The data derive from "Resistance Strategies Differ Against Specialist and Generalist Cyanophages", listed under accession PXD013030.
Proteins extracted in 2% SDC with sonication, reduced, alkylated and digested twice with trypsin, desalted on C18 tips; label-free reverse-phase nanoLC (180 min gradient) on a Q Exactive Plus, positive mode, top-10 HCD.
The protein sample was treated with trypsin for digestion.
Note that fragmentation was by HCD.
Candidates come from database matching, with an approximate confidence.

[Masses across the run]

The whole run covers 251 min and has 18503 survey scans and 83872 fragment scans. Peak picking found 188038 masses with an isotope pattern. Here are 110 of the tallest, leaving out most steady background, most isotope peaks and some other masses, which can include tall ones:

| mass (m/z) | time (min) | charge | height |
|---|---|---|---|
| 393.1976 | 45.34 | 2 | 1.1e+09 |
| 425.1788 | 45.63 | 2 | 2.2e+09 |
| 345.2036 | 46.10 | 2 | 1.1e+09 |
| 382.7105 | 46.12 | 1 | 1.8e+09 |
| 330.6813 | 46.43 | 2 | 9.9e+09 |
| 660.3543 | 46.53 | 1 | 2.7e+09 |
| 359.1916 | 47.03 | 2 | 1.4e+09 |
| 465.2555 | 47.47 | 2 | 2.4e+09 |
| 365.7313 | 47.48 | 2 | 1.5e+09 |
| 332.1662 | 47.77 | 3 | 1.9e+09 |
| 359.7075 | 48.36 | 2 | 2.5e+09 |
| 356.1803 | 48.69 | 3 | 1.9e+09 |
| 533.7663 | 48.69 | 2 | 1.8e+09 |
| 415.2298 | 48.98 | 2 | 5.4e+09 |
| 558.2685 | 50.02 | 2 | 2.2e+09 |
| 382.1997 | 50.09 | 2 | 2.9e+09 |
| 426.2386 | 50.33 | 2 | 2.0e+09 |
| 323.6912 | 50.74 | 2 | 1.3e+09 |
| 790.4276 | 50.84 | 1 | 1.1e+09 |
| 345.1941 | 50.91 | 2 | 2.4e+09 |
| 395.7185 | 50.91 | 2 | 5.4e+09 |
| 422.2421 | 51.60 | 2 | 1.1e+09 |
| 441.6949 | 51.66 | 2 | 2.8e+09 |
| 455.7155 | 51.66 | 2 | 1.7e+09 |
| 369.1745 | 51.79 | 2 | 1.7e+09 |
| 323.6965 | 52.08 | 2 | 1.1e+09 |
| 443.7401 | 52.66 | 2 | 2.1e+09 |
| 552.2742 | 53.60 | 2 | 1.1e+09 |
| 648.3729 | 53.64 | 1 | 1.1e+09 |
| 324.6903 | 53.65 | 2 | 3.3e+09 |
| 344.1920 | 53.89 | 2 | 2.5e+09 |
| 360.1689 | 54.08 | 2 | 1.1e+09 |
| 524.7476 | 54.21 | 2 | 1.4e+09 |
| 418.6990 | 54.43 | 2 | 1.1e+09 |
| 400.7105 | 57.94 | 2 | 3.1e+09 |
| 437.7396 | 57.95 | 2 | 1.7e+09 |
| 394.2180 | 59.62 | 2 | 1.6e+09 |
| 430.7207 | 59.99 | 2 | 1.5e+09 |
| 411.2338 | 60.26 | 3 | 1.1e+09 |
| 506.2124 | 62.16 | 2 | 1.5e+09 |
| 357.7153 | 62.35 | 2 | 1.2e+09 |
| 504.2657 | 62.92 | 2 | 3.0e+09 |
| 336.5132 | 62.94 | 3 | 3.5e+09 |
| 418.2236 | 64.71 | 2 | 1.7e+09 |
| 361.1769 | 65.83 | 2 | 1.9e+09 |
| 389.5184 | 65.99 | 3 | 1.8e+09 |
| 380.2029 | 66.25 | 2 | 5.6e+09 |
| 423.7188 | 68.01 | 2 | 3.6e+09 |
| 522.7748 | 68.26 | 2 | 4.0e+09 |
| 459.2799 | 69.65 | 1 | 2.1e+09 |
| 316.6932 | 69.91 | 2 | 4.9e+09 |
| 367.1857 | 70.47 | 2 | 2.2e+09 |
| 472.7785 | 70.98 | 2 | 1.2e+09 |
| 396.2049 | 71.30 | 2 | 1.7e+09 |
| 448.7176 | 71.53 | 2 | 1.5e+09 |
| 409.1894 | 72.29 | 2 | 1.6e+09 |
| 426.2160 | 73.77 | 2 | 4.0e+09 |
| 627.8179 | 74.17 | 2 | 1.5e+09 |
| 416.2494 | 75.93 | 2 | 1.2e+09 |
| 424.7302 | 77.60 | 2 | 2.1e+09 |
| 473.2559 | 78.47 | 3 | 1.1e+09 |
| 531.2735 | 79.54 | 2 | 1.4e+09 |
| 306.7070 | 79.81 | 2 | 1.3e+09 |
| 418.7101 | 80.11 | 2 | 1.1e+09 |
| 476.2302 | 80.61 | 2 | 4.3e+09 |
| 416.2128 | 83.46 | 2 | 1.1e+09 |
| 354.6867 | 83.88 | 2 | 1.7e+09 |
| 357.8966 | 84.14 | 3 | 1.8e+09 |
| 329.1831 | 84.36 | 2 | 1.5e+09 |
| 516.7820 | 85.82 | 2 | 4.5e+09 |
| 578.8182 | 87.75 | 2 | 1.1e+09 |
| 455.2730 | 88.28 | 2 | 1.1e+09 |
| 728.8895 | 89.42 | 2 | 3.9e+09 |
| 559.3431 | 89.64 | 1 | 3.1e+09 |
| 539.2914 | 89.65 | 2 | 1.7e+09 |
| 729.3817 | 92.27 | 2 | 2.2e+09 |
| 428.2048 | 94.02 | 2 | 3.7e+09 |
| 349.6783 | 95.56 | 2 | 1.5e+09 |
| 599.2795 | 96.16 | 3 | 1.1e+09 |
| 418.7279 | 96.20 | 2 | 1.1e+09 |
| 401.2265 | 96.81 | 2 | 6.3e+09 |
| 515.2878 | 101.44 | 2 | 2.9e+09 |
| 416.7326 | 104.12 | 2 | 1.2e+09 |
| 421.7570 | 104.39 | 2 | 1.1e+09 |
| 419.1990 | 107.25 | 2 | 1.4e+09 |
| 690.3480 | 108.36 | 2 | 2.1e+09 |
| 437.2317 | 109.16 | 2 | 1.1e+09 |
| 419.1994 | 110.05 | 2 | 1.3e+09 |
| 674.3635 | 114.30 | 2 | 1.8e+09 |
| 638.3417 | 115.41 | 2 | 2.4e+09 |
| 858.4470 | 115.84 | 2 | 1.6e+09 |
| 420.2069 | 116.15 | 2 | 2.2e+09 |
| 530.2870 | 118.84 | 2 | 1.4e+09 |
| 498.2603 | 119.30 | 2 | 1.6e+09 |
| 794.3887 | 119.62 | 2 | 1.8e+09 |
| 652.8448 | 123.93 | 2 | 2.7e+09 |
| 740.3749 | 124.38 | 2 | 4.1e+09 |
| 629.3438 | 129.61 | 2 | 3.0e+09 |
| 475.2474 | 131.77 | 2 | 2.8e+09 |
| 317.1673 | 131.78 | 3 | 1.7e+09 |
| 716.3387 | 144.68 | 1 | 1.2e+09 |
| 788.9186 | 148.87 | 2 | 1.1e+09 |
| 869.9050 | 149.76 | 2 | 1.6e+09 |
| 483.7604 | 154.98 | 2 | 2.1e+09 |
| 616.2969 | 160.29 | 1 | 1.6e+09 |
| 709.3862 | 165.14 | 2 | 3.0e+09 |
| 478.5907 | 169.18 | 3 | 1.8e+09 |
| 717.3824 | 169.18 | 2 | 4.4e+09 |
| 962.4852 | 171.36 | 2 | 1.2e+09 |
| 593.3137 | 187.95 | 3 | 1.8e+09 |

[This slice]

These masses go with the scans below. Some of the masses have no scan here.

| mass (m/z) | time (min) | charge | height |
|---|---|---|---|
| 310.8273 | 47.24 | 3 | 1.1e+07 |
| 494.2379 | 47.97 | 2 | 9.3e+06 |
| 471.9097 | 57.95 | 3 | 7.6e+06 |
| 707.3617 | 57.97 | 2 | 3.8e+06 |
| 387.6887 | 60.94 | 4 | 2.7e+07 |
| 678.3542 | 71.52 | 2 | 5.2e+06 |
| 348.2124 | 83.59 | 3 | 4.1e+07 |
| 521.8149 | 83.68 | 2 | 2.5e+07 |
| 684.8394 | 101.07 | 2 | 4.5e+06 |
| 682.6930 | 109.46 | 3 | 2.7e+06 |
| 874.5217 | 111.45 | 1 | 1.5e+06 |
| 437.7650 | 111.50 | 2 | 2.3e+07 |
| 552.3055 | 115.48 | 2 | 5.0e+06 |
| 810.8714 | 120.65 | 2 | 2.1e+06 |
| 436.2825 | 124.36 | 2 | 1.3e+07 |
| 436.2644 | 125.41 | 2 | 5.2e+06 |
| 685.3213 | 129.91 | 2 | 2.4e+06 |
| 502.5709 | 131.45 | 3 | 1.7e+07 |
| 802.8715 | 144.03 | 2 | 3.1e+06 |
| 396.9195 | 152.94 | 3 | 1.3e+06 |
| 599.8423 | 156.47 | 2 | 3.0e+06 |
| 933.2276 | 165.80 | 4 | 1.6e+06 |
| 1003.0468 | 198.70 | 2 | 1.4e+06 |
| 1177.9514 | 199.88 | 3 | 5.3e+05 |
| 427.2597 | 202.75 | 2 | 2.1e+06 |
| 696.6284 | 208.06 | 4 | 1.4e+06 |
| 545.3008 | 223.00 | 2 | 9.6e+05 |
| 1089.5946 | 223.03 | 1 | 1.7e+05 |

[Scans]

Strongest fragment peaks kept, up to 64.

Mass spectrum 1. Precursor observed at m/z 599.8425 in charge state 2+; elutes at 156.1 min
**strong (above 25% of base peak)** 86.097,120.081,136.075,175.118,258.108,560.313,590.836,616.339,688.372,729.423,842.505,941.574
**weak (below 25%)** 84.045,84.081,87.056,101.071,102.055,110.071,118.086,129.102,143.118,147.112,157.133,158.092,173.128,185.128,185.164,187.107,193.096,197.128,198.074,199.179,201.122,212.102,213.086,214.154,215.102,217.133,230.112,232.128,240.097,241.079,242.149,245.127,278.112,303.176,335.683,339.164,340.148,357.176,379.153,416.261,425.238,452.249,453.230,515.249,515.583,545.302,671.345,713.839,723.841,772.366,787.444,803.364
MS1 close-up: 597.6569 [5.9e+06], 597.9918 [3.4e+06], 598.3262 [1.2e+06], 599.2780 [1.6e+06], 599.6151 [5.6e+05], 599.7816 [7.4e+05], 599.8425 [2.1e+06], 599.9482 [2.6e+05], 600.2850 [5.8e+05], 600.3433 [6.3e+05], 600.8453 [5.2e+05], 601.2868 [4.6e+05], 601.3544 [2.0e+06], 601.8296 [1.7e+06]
What it could be: {"QEVILAELQR": "99%"}
Labelled peaks:
86.097  imm(L/I)
590.836  precursor-H2O++
729.423  y6
616.339  y5
842.505  y7
175.118  y1
941.574  y8
258.108  b2
101.071  a1
84.045  imm(E-H2O)
240.097  b2-H2O
357.176  b3
339.164  b3-H2O
453.230  b4-NH3
340.148  b3-NH3
545.302  y4
416.261  y3
230.112  a2
102.055  imm(E)
157.133  internal LA-CO
303.176  y2
452.249  b4-H2O
158.092  y1-NH3
241.079  b2-NH3
214.154  internal LQ-CO
242.149  internal LQ
185.128  internal LA

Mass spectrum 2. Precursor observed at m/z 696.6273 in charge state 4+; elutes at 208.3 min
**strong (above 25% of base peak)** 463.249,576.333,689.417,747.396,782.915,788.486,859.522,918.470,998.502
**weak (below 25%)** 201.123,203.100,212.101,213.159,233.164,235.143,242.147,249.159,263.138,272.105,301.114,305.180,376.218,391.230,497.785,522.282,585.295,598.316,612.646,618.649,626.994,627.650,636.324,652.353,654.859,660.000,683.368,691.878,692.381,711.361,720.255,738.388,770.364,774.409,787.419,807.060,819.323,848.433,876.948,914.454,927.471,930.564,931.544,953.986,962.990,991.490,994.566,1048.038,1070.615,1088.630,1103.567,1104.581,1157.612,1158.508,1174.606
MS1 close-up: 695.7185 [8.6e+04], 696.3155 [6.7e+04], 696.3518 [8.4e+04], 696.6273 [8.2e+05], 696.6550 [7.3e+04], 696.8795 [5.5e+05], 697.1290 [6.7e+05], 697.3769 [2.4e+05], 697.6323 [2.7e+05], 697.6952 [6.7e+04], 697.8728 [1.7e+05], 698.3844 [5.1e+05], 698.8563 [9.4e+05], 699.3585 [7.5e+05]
What it could be: {"YVKPPVHTIC[Carbamidomethyl]IGQAMGTAAVILSAGTK": "99%"}
Labelled peaks:
782.915  b14++
689.417  y7
859.522  y9
576.333  y6
788.486  y8
463.249  y5
747.396  b13++
998.502  b19++
918.470  b17-H2O++
930.564  y10
1088.630  y12
876.948  b16++
848.433  b15++
522.282  b14+++
376.218  y4
598.316  b10++
235.143  a2
305.180  y3
654.859  b11++
683.368  b12++
927.471  b17++
213.159  internal VI
1048.038  b20++
962.990  b18++
774.409  b22+++
1070.615  y12-H2O
953.986  b18-H2O++
618.649  b17+++
263.138  b2
1104.581  b21++
738.388  y16++
201.123  internal LS
242.147  internal AAV
391.230  b3

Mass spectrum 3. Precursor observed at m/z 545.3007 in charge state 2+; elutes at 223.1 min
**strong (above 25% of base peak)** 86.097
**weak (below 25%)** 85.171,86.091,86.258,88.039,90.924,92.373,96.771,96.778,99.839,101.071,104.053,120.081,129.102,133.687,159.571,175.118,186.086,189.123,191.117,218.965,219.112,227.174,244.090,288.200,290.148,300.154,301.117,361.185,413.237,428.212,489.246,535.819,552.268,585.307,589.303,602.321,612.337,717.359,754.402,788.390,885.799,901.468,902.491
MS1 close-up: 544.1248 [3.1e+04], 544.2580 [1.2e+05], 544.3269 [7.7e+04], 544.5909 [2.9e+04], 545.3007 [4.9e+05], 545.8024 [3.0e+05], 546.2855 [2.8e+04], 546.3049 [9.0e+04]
What it could be: {"AFAAQIDALLG": "99%"}
Labelled peaks:
86.097  imm(L/I)
189.123  y2
788.390  b8
120.081  imm(F)
191.117  a2
300.154  internal IDA
219.112  b2
290.148  b3
901.468  b9
489.246  b5
413.237  internal IDAL
585.307  b6-NH3
602.321  b6
717.359  b7
361.185  b4
428.212  internal AQID
227.174  internal LL
101.071  imm(Q)
88.039  imm(D)

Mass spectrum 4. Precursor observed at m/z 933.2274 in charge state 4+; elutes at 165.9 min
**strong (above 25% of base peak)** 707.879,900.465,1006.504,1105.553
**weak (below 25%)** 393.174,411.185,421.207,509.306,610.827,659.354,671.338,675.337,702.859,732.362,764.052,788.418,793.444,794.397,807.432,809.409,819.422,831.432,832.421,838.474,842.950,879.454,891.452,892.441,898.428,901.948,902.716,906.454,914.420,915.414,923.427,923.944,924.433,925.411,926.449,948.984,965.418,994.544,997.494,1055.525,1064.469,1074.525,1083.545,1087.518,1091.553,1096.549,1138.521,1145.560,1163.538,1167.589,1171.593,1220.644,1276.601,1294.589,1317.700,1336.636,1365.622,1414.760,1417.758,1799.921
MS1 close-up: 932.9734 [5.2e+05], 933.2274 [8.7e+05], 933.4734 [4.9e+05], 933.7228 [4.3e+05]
What it could be: none found

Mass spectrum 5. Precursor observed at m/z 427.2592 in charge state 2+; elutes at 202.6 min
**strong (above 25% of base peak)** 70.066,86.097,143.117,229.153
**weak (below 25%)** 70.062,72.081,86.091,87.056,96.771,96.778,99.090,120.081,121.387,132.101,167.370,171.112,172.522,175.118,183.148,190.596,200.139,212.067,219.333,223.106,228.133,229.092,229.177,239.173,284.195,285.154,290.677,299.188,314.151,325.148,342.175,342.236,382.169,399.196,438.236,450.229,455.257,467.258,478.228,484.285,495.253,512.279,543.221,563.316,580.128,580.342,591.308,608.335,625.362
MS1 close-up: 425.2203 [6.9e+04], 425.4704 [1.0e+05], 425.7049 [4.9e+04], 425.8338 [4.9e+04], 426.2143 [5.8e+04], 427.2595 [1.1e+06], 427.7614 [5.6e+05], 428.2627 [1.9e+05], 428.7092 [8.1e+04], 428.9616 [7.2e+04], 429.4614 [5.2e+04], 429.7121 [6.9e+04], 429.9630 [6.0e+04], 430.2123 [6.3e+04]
What it could be: {"GLINNLPL": "95%"}
Labelled peaks:
229.153  y2
86.097  imm(L/I)
70.066  imm(P)
143.117  a2
342.175  internal INN
229.092  internal NN
512.279  b5
171.112  b2
228.133  internal IN
495.253  b5-NH3
625.362  b6
608.335  b6-NH3
455.257  internal LINN
284.195  b3
342.236  y3
87.056  imm(N)
484.285  a5
132.101  y1
200.139  internal IN-CO

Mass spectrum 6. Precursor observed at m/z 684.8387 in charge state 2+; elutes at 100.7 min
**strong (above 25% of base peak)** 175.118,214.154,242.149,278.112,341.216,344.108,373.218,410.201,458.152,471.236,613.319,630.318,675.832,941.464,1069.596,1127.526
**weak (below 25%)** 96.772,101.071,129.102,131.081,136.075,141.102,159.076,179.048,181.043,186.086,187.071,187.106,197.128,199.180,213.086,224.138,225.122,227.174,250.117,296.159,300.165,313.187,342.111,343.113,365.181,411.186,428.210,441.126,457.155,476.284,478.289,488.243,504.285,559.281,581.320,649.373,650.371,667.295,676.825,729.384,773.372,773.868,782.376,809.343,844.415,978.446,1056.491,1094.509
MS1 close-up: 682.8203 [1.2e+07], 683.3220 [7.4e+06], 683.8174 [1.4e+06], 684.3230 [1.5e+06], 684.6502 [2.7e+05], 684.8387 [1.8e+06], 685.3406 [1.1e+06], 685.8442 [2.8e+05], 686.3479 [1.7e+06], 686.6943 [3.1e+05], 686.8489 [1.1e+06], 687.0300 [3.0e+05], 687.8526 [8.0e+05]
What it could be: {"QLADPDVAADPTR": "99%"}
Labelled peaks:
941.464  y9
373.218  y3
675.832  precursor-H2O++
214.154  a2
630.318  y6
1127.526  y11
242.149  b2
410.201  b4-H2O
471.236  y9++
175.118  y1
729.384  y7
1056.491  y10
313.187  b3
411.186  b4-NH3
213.086  internal DP
296.159  b3-NH3
559.281  y5
225.122  b2-NH3
159.076  internal AD-CO
224.138  b2-H2O
488.243  y4
978.446  b10-H2O
187.071  internal AD
428.210  b4
101.071  a1
844.415  y8

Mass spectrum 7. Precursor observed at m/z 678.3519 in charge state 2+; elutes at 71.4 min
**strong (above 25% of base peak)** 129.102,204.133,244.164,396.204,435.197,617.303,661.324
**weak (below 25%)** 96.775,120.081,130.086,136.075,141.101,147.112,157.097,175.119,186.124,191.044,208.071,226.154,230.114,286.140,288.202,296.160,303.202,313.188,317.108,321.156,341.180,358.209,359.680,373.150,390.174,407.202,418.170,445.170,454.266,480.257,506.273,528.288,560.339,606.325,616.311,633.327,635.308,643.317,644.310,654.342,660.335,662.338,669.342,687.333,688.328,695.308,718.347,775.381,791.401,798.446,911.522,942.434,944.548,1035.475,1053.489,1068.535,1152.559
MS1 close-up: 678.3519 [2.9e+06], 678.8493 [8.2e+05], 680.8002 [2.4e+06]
What it could be: {"SGGDQLHTGTVVGK": "99%"}
Labelled peaks:
204.133  y2
129.102  y1-H2O
669.342  precursor-H2O++
390.174  b8-NH3++
147.112  y1
798.446  y8
303.202  y3
1152.559  b12
1053.489  b11
186.124  y2-H2O
606.325  y12++
695.308  b7
1035.475  b11-H2O
911.522  y9
317.108  b4
445.170  b5
480.257  internal QLHT
130.086  y1-NH3
560.339  y6

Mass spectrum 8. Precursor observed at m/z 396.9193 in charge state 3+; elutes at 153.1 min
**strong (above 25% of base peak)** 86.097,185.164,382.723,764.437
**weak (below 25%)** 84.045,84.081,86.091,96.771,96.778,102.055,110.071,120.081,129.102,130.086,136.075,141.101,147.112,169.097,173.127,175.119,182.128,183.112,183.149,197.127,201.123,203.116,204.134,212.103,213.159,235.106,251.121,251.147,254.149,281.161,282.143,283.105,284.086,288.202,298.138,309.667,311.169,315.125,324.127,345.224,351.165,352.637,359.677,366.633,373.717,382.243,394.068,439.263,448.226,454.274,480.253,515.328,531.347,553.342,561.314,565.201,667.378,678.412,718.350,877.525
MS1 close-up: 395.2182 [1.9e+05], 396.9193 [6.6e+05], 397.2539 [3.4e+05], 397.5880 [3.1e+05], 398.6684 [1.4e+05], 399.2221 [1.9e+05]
What it could be: {"VIVLPNVHIGK": "99%"}
Labelled peaks:
86.097  imm(L/I)
185.164  a2
382.723  y7++
764.437  y7
213.159  b2
129.102  y1-H2O
84.081  imm(K-NH3)
561.314  internal PNVHI
439.263  y8++
448.226  internal PNVH
147.112  y1
212.103  internal PN
204.134  y2
454.274  y4
130.086  y1-NH3
110.071  imm(H)
251.147  internal HI
553.342  y5
877.525  y8
311.169  internal PNV

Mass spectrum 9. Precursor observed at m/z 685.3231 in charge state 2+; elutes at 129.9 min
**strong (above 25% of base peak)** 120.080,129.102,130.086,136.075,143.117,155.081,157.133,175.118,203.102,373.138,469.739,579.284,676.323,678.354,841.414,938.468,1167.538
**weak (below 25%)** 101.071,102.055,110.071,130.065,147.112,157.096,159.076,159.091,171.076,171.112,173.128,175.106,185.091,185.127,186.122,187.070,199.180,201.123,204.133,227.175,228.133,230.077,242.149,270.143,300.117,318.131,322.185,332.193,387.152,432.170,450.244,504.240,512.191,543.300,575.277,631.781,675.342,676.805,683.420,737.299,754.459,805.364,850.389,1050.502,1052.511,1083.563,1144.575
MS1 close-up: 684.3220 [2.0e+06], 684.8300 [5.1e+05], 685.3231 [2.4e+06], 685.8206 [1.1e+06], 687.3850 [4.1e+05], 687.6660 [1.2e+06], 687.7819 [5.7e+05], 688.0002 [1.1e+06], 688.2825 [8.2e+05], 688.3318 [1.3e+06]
What it could be: {"TTDNPYVEQFR": "99%"}
Labelled peaks:
938.468  y7
579.284  y4
203.102  b2
469.739  y7++
175.118  y1
120.080  imm(F)
136.075  imm(Y)
678.354  y5
1167.538  y9
841.414  y6
175.106  a2
1052.511  y8
504.240  internal VEQF
185.091  b2-H2O
676.805  precursor-NH3++
102.055  imm(E)
101.071  imm(Q)
300.117  b3-H2O
230.077  internal DN
450.244  y3
512.191  b5-NH3
432.170  b4
318.131  b3
322.185  y2

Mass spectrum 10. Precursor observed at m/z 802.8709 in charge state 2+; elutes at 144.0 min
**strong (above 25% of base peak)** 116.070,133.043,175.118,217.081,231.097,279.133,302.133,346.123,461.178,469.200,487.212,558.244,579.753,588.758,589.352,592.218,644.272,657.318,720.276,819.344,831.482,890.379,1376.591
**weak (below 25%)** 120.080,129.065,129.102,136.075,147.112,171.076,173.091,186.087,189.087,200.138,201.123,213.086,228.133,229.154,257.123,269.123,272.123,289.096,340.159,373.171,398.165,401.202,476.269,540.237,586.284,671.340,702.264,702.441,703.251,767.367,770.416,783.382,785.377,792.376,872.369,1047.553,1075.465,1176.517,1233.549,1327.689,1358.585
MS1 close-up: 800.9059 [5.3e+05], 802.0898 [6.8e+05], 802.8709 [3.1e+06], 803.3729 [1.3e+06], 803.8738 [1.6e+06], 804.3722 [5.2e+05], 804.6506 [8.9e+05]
What it could be: {"TAC[Carbamidomethyl]QMGAVAGQTEAIP": "99%"}
Labelled peaks:
116.070  y1
819.344  b8
720.276  b7
890.379  b9
592.218  b5
302.133  internal TEA
1376.591  b14
461.178  b4
133.043  imm(C(cam))
1075.465  b11
702.264  b7-H2O
229.154  y2
1358.585  b14-H2O
872.369  b9-H2O
257.123  internal AGQ
173.091  b2
228.133  internal GAV
703.251  b7-NH3
1176.517  b12

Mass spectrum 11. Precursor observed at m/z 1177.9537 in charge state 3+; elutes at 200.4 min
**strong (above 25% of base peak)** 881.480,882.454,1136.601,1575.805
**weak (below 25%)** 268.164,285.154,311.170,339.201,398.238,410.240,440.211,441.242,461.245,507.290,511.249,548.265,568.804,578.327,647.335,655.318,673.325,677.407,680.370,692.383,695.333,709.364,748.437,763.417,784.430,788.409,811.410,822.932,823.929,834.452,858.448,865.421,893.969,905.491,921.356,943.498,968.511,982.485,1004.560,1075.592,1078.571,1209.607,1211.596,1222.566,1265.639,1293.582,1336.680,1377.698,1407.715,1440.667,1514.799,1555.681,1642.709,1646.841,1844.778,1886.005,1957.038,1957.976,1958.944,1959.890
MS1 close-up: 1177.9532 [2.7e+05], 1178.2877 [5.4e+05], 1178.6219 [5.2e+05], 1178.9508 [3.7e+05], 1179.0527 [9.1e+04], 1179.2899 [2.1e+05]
What it could be: {"NLPGQAVMAPVMPAPVAAAVAPAAAEPASPPPAATATR": "90%"}
Labelled peaks:
1136.601  y12
1575.805  y17
882.454  b9
881.480  y9
440.211  internal PAAAE
1265.639  y13
1209.607  b12
1336.680  y14
788.409  y17++
1646.841  y18
1377.698  b14
865.421  b9-NH3
1957.038  b21
680.370  b7
811.410  b8
1078.571  b11
968.511  y10
311.170  internal APAA
823.929  y18++
1407.715  y15
1886.005  b20
268.164  internal LPG
507.290  internal PAPVAA
339.201  internal APVA
568.804  y12++
784.430  y8
441.242  y9++
410.240  internal PVAAA

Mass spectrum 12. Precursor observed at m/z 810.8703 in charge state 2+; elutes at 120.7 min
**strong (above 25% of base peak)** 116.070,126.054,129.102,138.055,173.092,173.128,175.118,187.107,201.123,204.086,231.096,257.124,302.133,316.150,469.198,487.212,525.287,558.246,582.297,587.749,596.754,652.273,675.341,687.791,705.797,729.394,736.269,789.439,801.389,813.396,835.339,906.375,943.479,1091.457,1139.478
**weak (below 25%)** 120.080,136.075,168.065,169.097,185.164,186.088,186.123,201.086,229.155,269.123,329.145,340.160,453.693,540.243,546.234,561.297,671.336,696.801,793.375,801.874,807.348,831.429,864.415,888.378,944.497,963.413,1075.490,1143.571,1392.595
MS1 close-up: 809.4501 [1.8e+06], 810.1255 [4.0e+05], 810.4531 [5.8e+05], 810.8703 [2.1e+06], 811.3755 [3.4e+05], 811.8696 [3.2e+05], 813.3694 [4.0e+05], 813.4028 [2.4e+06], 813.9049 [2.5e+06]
Relative to scan 10, the neutral mass is about 16.00 Da heavier. Shared peaks include that scan's b2, y1 and y2. Moved by the same mass: that scan's b7 to 736.269, b8 to 835.339, b9 to 906.375, b11 to 1091.457, b14 to 1392.595.
What it could be: {"TAC[Carbamidomethyl]QM[Oxidation]GAVAGQTEAIP": "99%"}
Labelled peaks:
835.339  b8
906.375  b9
116.070  y1
302.133  internal TEA
736.269  b7
1091.457  b11
173.092  b2
257.124  internal AGQ
801.874  precursor-H2O++
1392.595  b14
229.155  y2
963.413  b10
888.378  b9-H2O
807.348  a8

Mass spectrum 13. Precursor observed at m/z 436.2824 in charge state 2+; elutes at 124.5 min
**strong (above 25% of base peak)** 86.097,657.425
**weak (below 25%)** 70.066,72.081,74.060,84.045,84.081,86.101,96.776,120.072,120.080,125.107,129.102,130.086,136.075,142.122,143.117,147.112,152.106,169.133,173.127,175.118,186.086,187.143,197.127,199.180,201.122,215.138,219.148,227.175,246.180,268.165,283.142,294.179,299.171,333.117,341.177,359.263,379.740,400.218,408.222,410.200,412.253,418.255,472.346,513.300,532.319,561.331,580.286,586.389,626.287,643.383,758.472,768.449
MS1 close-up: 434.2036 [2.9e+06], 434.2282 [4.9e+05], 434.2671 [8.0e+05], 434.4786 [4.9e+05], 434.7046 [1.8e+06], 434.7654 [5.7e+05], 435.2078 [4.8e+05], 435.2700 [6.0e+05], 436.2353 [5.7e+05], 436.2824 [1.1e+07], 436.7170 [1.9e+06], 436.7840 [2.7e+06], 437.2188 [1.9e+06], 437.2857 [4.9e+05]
What it could be: {"LTANLLVK": "99%"}
Labelled peaks:
86.097  imm(L/I)
657.425  y6
187.143  a2
758.472  y7
215.138  b2
72.081  imm(V)
147.112  y1
299.171  internal ANL
586.389  y5
129.102  y1-H2O
412.253  internal ANLL
246.180  y2
130.086  y1-NH3
197.127  b2-H2O
74.060  imm(T)
199.180  internal LL-CO
84.081  imm(K-NH3)
472.346  y4
359.263  y3
400.218  b4
513.300  b5
186.086  internal AN
227.175  internal LL
379.740  y7++
268.165  b3-H2O

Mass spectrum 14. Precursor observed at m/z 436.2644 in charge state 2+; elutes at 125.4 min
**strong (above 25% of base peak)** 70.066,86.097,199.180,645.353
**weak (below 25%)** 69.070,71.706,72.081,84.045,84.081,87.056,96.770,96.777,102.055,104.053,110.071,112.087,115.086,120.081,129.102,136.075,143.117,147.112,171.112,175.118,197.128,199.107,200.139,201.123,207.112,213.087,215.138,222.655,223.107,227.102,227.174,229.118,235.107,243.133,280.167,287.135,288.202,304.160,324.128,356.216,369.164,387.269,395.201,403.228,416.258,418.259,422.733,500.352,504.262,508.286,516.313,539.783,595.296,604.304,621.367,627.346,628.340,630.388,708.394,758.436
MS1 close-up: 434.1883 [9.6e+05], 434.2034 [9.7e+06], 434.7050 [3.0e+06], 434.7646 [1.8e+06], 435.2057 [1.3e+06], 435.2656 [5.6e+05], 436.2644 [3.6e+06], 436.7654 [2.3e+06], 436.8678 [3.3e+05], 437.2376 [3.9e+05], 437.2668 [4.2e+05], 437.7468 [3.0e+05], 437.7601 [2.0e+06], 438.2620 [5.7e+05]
What it could be: {"LIELVER": "99%"}
Labelled peaks:
86.097  imm(L/I)
199.180  a2
645.353  y5
175.118  y1
227.174  b2
516.313  y4
215.138  internal IE-CO
243.133  internal IE
72.081  imm(V)
758.436  y6
403.228  y3
102.055  imm(E)
627.346  y5-H2O
201.123  internal VE-CO
356.216  b3
304.160  y2
112.087  imm(R-NH3)
84.045  imm(E-H2O)
229.118  internal VE
287.135  y2-NH3

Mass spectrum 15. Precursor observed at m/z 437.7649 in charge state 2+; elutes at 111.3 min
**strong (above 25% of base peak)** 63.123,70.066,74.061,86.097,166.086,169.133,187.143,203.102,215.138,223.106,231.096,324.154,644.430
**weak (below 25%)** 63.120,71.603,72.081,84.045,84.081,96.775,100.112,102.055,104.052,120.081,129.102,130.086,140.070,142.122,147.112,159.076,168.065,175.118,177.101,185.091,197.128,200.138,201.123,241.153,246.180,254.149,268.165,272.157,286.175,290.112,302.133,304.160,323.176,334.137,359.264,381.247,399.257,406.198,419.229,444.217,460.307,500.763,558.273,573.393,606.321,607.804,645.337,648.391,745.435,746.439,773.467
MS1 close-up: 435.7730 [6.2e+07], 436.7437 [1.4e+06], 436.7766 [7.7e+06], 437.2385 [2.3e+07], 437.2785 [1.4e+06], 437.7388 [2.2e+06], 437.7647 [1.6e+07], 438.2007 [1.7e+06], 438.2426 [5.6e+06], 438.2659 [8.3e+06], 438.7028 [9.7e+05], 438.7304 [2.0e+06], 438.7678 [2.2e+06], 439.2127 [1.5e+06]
What it could be: {"TEALTLVK": "99%"}
Labelled peaks:
203.102  a2
644.430  y6
86.097  imm(L/I)
231.096  b2
74.061  a1
147.112  y1
573.393  y5
246.180  y2
399.257  internal ALTL
773.467  y7
129.102  y1-H2O
72.081  imm(V)
84.045  imm(E-H2O)
460.307  y4
84.081  imm(K-NH3)
302.133  b3
130.086  y1-NH3
359.264  y3
286.175  internal ALT
102.055  imm(E)
268.165  internal ALT-H2O

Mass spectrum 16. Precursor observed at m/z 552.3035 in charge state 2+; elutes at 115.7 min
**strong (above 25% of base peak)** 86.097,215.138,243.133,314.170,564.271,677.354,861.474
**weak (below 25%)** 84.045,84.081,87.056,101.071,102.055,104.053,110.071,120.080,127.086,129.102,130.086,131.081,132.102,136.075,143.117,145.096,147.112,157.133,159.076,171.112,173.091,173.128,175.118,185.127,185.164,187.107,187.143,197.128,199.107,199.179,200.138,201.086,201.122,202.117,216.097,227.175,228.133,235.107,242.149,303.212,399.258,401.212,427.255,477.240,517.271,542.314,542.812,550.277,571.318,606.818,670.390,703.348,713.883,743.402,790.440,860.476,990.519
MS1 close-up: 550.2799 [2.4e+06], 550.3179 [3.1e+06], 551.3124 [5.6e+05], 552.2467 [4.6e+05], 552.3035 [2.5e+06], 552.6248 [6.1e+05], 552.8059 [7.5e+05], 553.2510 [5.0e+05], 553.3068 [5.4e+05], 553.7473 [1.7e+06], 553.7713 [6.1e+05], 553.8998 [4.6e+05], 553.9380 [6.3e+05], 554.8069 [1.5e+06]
What it could be: {"IEALLSSASGR": "99%"}
Labelled peaks:
86.097  imm(L/I)
564.271  y6
314.170  b3
243.133  b2
861.474  y9
677.354  y7
215.138  a2
175.118  y1
790.440  y8
185.127  internal AL
477.240  y5
157.133  internal AL-CO
102.055  imm(E)
131.081  internal SA-CO
84.045  imm(E-H2O)
199.179  internal LL-CO
173.091  internal EA-CO
159.076  internal SA
201.086  internal EA
427.255  b4
201.122  internal LS
399.258  a4
227.175  internal LL
990.519  y10
216.097  internal ASG
173.128  internal LS-CO

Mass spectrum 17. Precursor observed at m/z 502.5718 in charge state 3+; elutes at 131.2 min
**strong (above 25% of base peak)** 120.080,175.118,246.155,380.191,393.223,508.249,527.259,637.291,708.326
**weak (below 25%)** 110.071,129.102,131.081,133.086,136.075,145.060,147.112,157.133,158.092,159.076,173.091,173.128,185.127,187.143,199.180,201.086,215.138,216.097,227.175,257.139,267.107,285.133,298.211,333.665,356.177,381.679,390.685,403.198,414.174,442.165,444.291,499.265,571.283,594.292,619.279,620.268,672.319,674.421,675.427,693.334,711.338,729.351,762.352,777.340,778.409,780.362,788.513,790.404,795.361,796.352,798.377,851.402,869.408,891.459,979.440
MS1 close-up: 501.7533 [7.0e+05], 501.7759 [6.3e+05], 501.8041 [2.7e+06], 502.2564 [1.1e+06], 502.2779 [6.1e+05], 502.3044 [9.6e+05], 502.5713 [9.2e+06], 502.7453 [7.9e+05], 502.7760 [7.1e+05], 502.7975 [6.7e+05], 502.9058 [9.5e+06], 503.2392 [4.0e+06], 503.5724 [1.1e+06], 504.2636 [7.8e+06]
What it could be: {"IEHFPSSAEDFAR": "99%"}
Labelled peaks:
508.249  y4
637.291  y5
393.223  y3
120.080  imm(F)
527.259  b4
175.118  y1
380.191  b3
708.326  y6
246.155  y2
619.279  y5-H2O
795.361  y7
110.071  imm(H)
780.362  b7-H2O
285.133  internal HF
414.174  internal EHF
499.265  a4
131.081  internal SA-CO
798.377  b7
215.138  a2
201.086  internal AE
869.408  b8
159.076  internal SA
173.091  internal AE-CO
267.107  internal EH
711.338  b6
620.268  y5-NH3
693.334  b6-H2O
851.402  b8-H2O
979.440  y9
356.177  b6++
390.685  b7-H2O++
158.092  y1-NH3
257.139  internal HF-CO

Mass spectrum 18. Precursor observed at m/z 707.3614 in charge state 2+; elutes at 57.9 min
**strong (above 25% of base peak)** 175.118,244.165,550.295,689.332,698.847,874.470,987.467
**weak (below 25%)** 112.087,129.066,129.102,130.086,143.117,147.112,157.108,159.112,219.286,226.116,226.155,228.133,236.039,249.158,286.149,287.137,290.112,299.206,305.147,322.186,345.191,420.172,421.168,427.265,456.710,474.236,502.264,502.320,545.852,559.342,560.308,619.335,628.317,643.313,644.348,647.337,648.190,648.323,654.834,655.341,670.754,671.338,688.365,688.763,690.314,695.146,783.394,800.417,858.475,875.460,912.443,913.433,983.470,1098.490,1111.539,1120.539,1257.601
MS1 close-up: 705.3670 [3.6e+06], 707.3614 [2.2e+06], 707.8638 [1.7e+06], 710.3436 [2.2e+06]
What it could be: {"RQQLEQEAQQR": "95%"}
Labelled peaks:
698.847  precursor-NH3++
175.118  y1
912.443  b7
502.264  y4
655.341  b5
1257.601  y10
157.108  y1-H2O
112.087  imm(R-NH3)
783.394  b6
1111.539  b9
983.470  b8
286.149  y2-NH3

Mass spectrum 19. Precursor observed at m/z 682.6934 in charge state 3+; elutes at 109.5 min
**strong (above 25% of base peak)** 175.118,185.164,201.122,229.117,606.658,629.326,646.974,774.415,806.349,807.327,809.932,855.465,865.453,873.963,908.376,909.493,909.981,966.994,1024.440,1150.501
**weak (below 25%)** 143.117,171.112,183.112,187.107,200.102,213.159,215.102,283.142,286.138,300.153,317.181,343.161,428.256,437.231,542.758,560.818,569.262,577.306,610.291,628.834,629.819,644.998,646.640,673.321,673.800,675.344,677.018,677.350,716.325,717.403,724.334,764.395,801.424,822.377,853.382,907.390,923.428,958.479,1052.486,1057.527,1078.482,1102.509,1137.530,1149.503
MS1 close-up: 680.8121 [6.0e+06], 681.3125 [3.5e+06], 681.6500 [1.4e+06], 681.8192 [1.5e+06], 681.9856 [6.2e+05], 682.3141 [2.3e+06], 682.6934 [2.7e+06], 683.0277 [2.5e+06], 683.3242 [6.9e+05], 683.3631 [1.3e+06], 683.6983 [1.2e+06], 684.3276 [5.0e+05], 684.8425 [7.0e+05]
What it could be: {"LDAQANAIEHKPLNENLR": "99%"}
Labelled peaks:
809.932  y14++
855.465  y7
229.117  b2
774.415  y13++
966.994  y17++
201.122  a2
873.963  y15++
175.118  y1
606.658  y16+++
865.453  y15-NH3++
300.153  b3
677.350  precursor-NH3+++ isotope
560.818  y9++
958.479  y17-NH3++
801.424  y14-NH3++
677.018  precursor-NH3+++
644.998  y17+++

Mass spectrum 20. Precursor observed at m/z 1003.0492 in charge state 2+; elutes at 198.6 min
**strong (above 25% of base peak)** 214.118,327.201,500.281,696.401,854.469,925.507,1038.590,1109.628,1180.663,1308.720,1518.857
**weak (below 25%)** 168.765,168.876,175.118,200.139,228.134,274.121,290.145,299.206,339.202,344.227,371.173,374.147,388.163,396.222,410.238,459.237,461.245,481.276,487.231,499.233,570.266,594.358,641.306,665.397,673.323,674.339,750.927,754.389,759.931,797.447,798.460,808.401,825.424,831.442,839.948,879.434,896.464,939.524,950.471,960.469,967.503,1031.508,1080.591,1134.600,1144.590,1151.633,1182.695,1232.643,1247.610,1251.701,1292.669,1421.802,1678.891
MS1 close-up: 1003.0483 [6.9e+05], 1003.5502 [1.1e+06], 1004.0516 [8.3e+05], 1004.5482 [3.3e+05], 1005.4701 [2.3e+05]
What it could be: {"VNIC[Carbamidomethyl]PLGAAALAGTPVPIDR": "99%"}
Labelled peaks:
1518.857  y16
214.118  b2
500.281  y4
854.469  y8
925.507  y9
696.401  y6
1308.720  y14
1180.663  y12
327.201  b3
1109.628  y11
1038.590  y10
759.931  y16++
487.231  b4
1251.701  y13
175.118  y1
839.948  y17++
1678.891  y17
825.424  b8
797.447  y7
459.237  a4
754.389  b7
967.503  b10
371.173  internal IC[Carbamidomethyl]P
896.464  b9
274.121  internal IC[Carbamidomethyl]
1080.591  b11
950.471  b10-NH3
388.163  internal NIC[Carbamidomethyl]
481.276  internal PLGAAA
1421.802  y15
808.401  b8-NH3
290.145  y2
750.927  y16-H2O++
339.202  internal PLGA
831.442  y17-NH3++
410.238  internal PLGAA
228.134  internal NI
1292.669  b14-NH3
299.206  a3
879.434  b9-NH3
1134.600  b12-NH3
200.139  internal NI-CO

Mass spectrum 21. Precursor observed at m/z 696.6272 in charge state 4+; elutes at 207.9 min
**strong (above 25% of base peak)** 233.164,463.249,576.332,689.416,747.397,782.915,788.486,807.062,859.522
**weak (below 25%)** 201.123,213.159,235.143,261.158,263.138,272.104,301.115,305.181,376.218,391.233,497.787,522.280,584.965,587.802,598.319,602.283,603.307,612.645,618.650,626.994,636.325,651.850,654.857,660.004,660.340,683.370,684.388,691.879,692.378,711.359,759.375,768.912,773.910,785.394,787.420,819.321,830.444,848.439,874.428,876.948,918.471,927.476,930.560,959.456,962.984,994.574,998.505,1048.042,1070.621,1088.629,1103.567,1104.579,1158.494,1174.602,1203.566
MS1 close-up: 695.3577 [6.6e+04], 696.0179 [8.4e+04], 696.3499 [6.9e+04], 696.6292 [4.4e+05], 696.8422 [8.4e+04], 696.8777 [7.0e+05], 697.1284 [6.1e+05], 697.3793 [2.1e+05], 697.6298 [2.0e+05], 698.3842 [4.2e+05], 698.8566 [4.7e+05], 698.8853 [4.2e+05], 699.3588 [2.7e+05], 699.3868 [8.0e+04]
The same precursor as scan 2 and at about the same time. Recurring here: scan 2's y4, y5, y6, y7, y8, y9, y10 and y12.
What it could be: {"YVKPPVHTIC[Carbamidomethyl]IGQAMGTAAVILSAGTK": "99%"}
Labelled peaks:
782.915  b14++
689.416  y7
859.522  y9
576.332  y6
788.486  y8
463.249  y5
747.397  b13++
918.471  b17-H2O++
998.505  b19++
1088.629  y12
930.560  y10
522.280  b14+++
876.948  b16++
683.370  b12++
848.439  b15++
376.218  y4
654.857  b11++
235.143  a2
598.319  b10++
305.181  y3
263.138  b2
1048.042  b20++
927.476  b17++
391.233  b3
1104.579  b21++
962.984  b18++
213.159  internal VI
201.123  internal LS
584.965  b16+++
773.910  b14-H2O++
618.650  b17+++
1070.621  y12-H2O

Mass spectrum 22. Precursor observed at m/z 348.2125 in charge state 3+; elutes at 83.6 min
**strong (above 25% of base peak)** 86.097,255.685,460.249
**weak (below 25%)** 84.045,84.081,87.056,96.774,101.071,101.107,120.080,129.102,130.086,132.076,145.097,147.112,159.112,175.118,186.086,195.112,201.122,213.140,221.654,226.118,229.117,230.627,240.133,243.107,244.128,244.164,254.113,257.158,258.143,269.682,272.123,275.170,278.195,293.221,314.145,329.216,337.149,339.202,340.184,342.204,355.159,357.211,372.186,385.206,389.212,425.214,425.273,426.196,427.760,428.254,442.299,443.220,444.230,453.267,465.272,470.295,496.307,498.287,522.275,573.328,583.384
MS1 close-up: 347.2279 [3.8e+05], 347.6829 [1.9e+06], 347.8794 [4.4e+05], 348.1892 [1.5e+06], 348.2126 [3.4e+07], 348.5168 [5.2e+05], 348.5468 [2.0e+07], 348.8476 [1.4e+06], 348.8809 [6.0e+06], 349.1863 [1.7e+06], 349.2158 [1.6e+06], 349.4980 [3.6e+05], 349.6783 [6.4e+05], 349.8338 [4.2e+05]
What it could be: {"LKDLLANQK": "99%"}
Labelled peaks:
86.097  imm(L/I)
460.249  y4
84.081  imm(K-NH3)
129.102  y1-H2O
389.212  y3
258.143  y2-NH3
470.295  b4
357.211  b3
101.071  imm(Q)
372.186  y3-NH3
275.170  y2
147.112  y1
201.122  internal DL-CO
257.158  y2-H2O
442.299  a4
443.220  y4-NH3
243.107  internal NQ
314.145  internal ANQ
130.086  y1-NH3
186.086  internal AN
229.117  internal DL
87.056  imm(N)
453.267  b4-NH3
339.202  b3-H2O
573.328  y5
84.045  imm(Q-NH3)
195.112  y3++
340.184  b3-NH3
329.216  a3
583.384  b5
465.272  y8++
244.128  internal KD
101.107  imm(K)
230.627  y4++

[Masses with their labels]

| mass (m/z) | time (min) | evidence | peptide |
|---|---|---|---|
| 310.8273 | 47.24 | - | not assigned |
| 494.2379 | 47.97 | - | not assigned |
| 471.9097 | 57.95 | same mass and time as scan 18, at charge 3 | RQQLEQEAQQR |
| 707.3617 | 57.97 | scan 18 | RQQLEQEAQQR |
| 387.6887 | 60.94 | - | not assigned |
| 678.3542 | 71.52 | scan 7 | SGGDQLHTGTVVGK |
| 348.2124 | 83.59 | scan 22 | LKDLLANQK |
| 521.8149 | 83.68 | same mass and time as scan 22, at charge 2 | LKDLLANQK |
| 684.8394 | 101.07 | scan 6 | QLADPDVAADPTR |
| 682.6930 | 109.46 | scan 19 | LDAQANAIEHKPLNENLR |
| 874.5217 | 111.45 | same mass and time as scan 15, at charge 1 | TEALTLVK |
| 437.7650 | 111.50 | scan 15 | TEALTLVK |
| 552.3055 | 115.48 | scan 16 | IEALLSSASGR |
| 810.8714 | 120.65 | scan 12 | TAC[Carbamidomethyl]QM[Oxidation]GAVAGQTEAIP |
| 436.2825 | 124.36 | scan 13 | LTANLLVK |
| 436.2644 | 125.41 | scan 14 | LIELVER |
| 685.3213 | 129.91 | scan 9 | TTDNPYVEQFR |
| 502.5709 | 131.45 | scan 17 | IEHFPSSAEDFAR |
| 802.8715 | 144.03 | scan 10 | TAC[Carbamidomethyl]QMGAVAGQTEAIP |
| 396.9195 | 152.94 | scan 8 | VIVLPNVHIGK |
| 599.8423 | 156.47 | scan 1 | QEVILAELQR |
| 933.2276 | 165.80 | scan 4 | not assigned |
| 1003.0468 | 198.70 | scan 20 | VNIC[Carbamidomethyl]PLGAAALAGTPVPIDR |
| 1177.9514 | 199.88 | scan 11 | NLPGQAVMAPVMPAPVAAAVAPAAAEPASPPPAATATR |
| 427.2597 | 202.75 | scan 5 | GLINNLPL |
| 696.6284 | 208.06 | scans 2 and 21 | YVKPPVHTIC[Carbamidomethyl]IGQAMGTAAVILSAGTK |
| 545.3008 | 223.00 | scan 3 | AFAAQIDALLG |
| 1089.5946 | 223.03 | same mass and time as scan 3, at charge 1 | AFAAQIDALLG |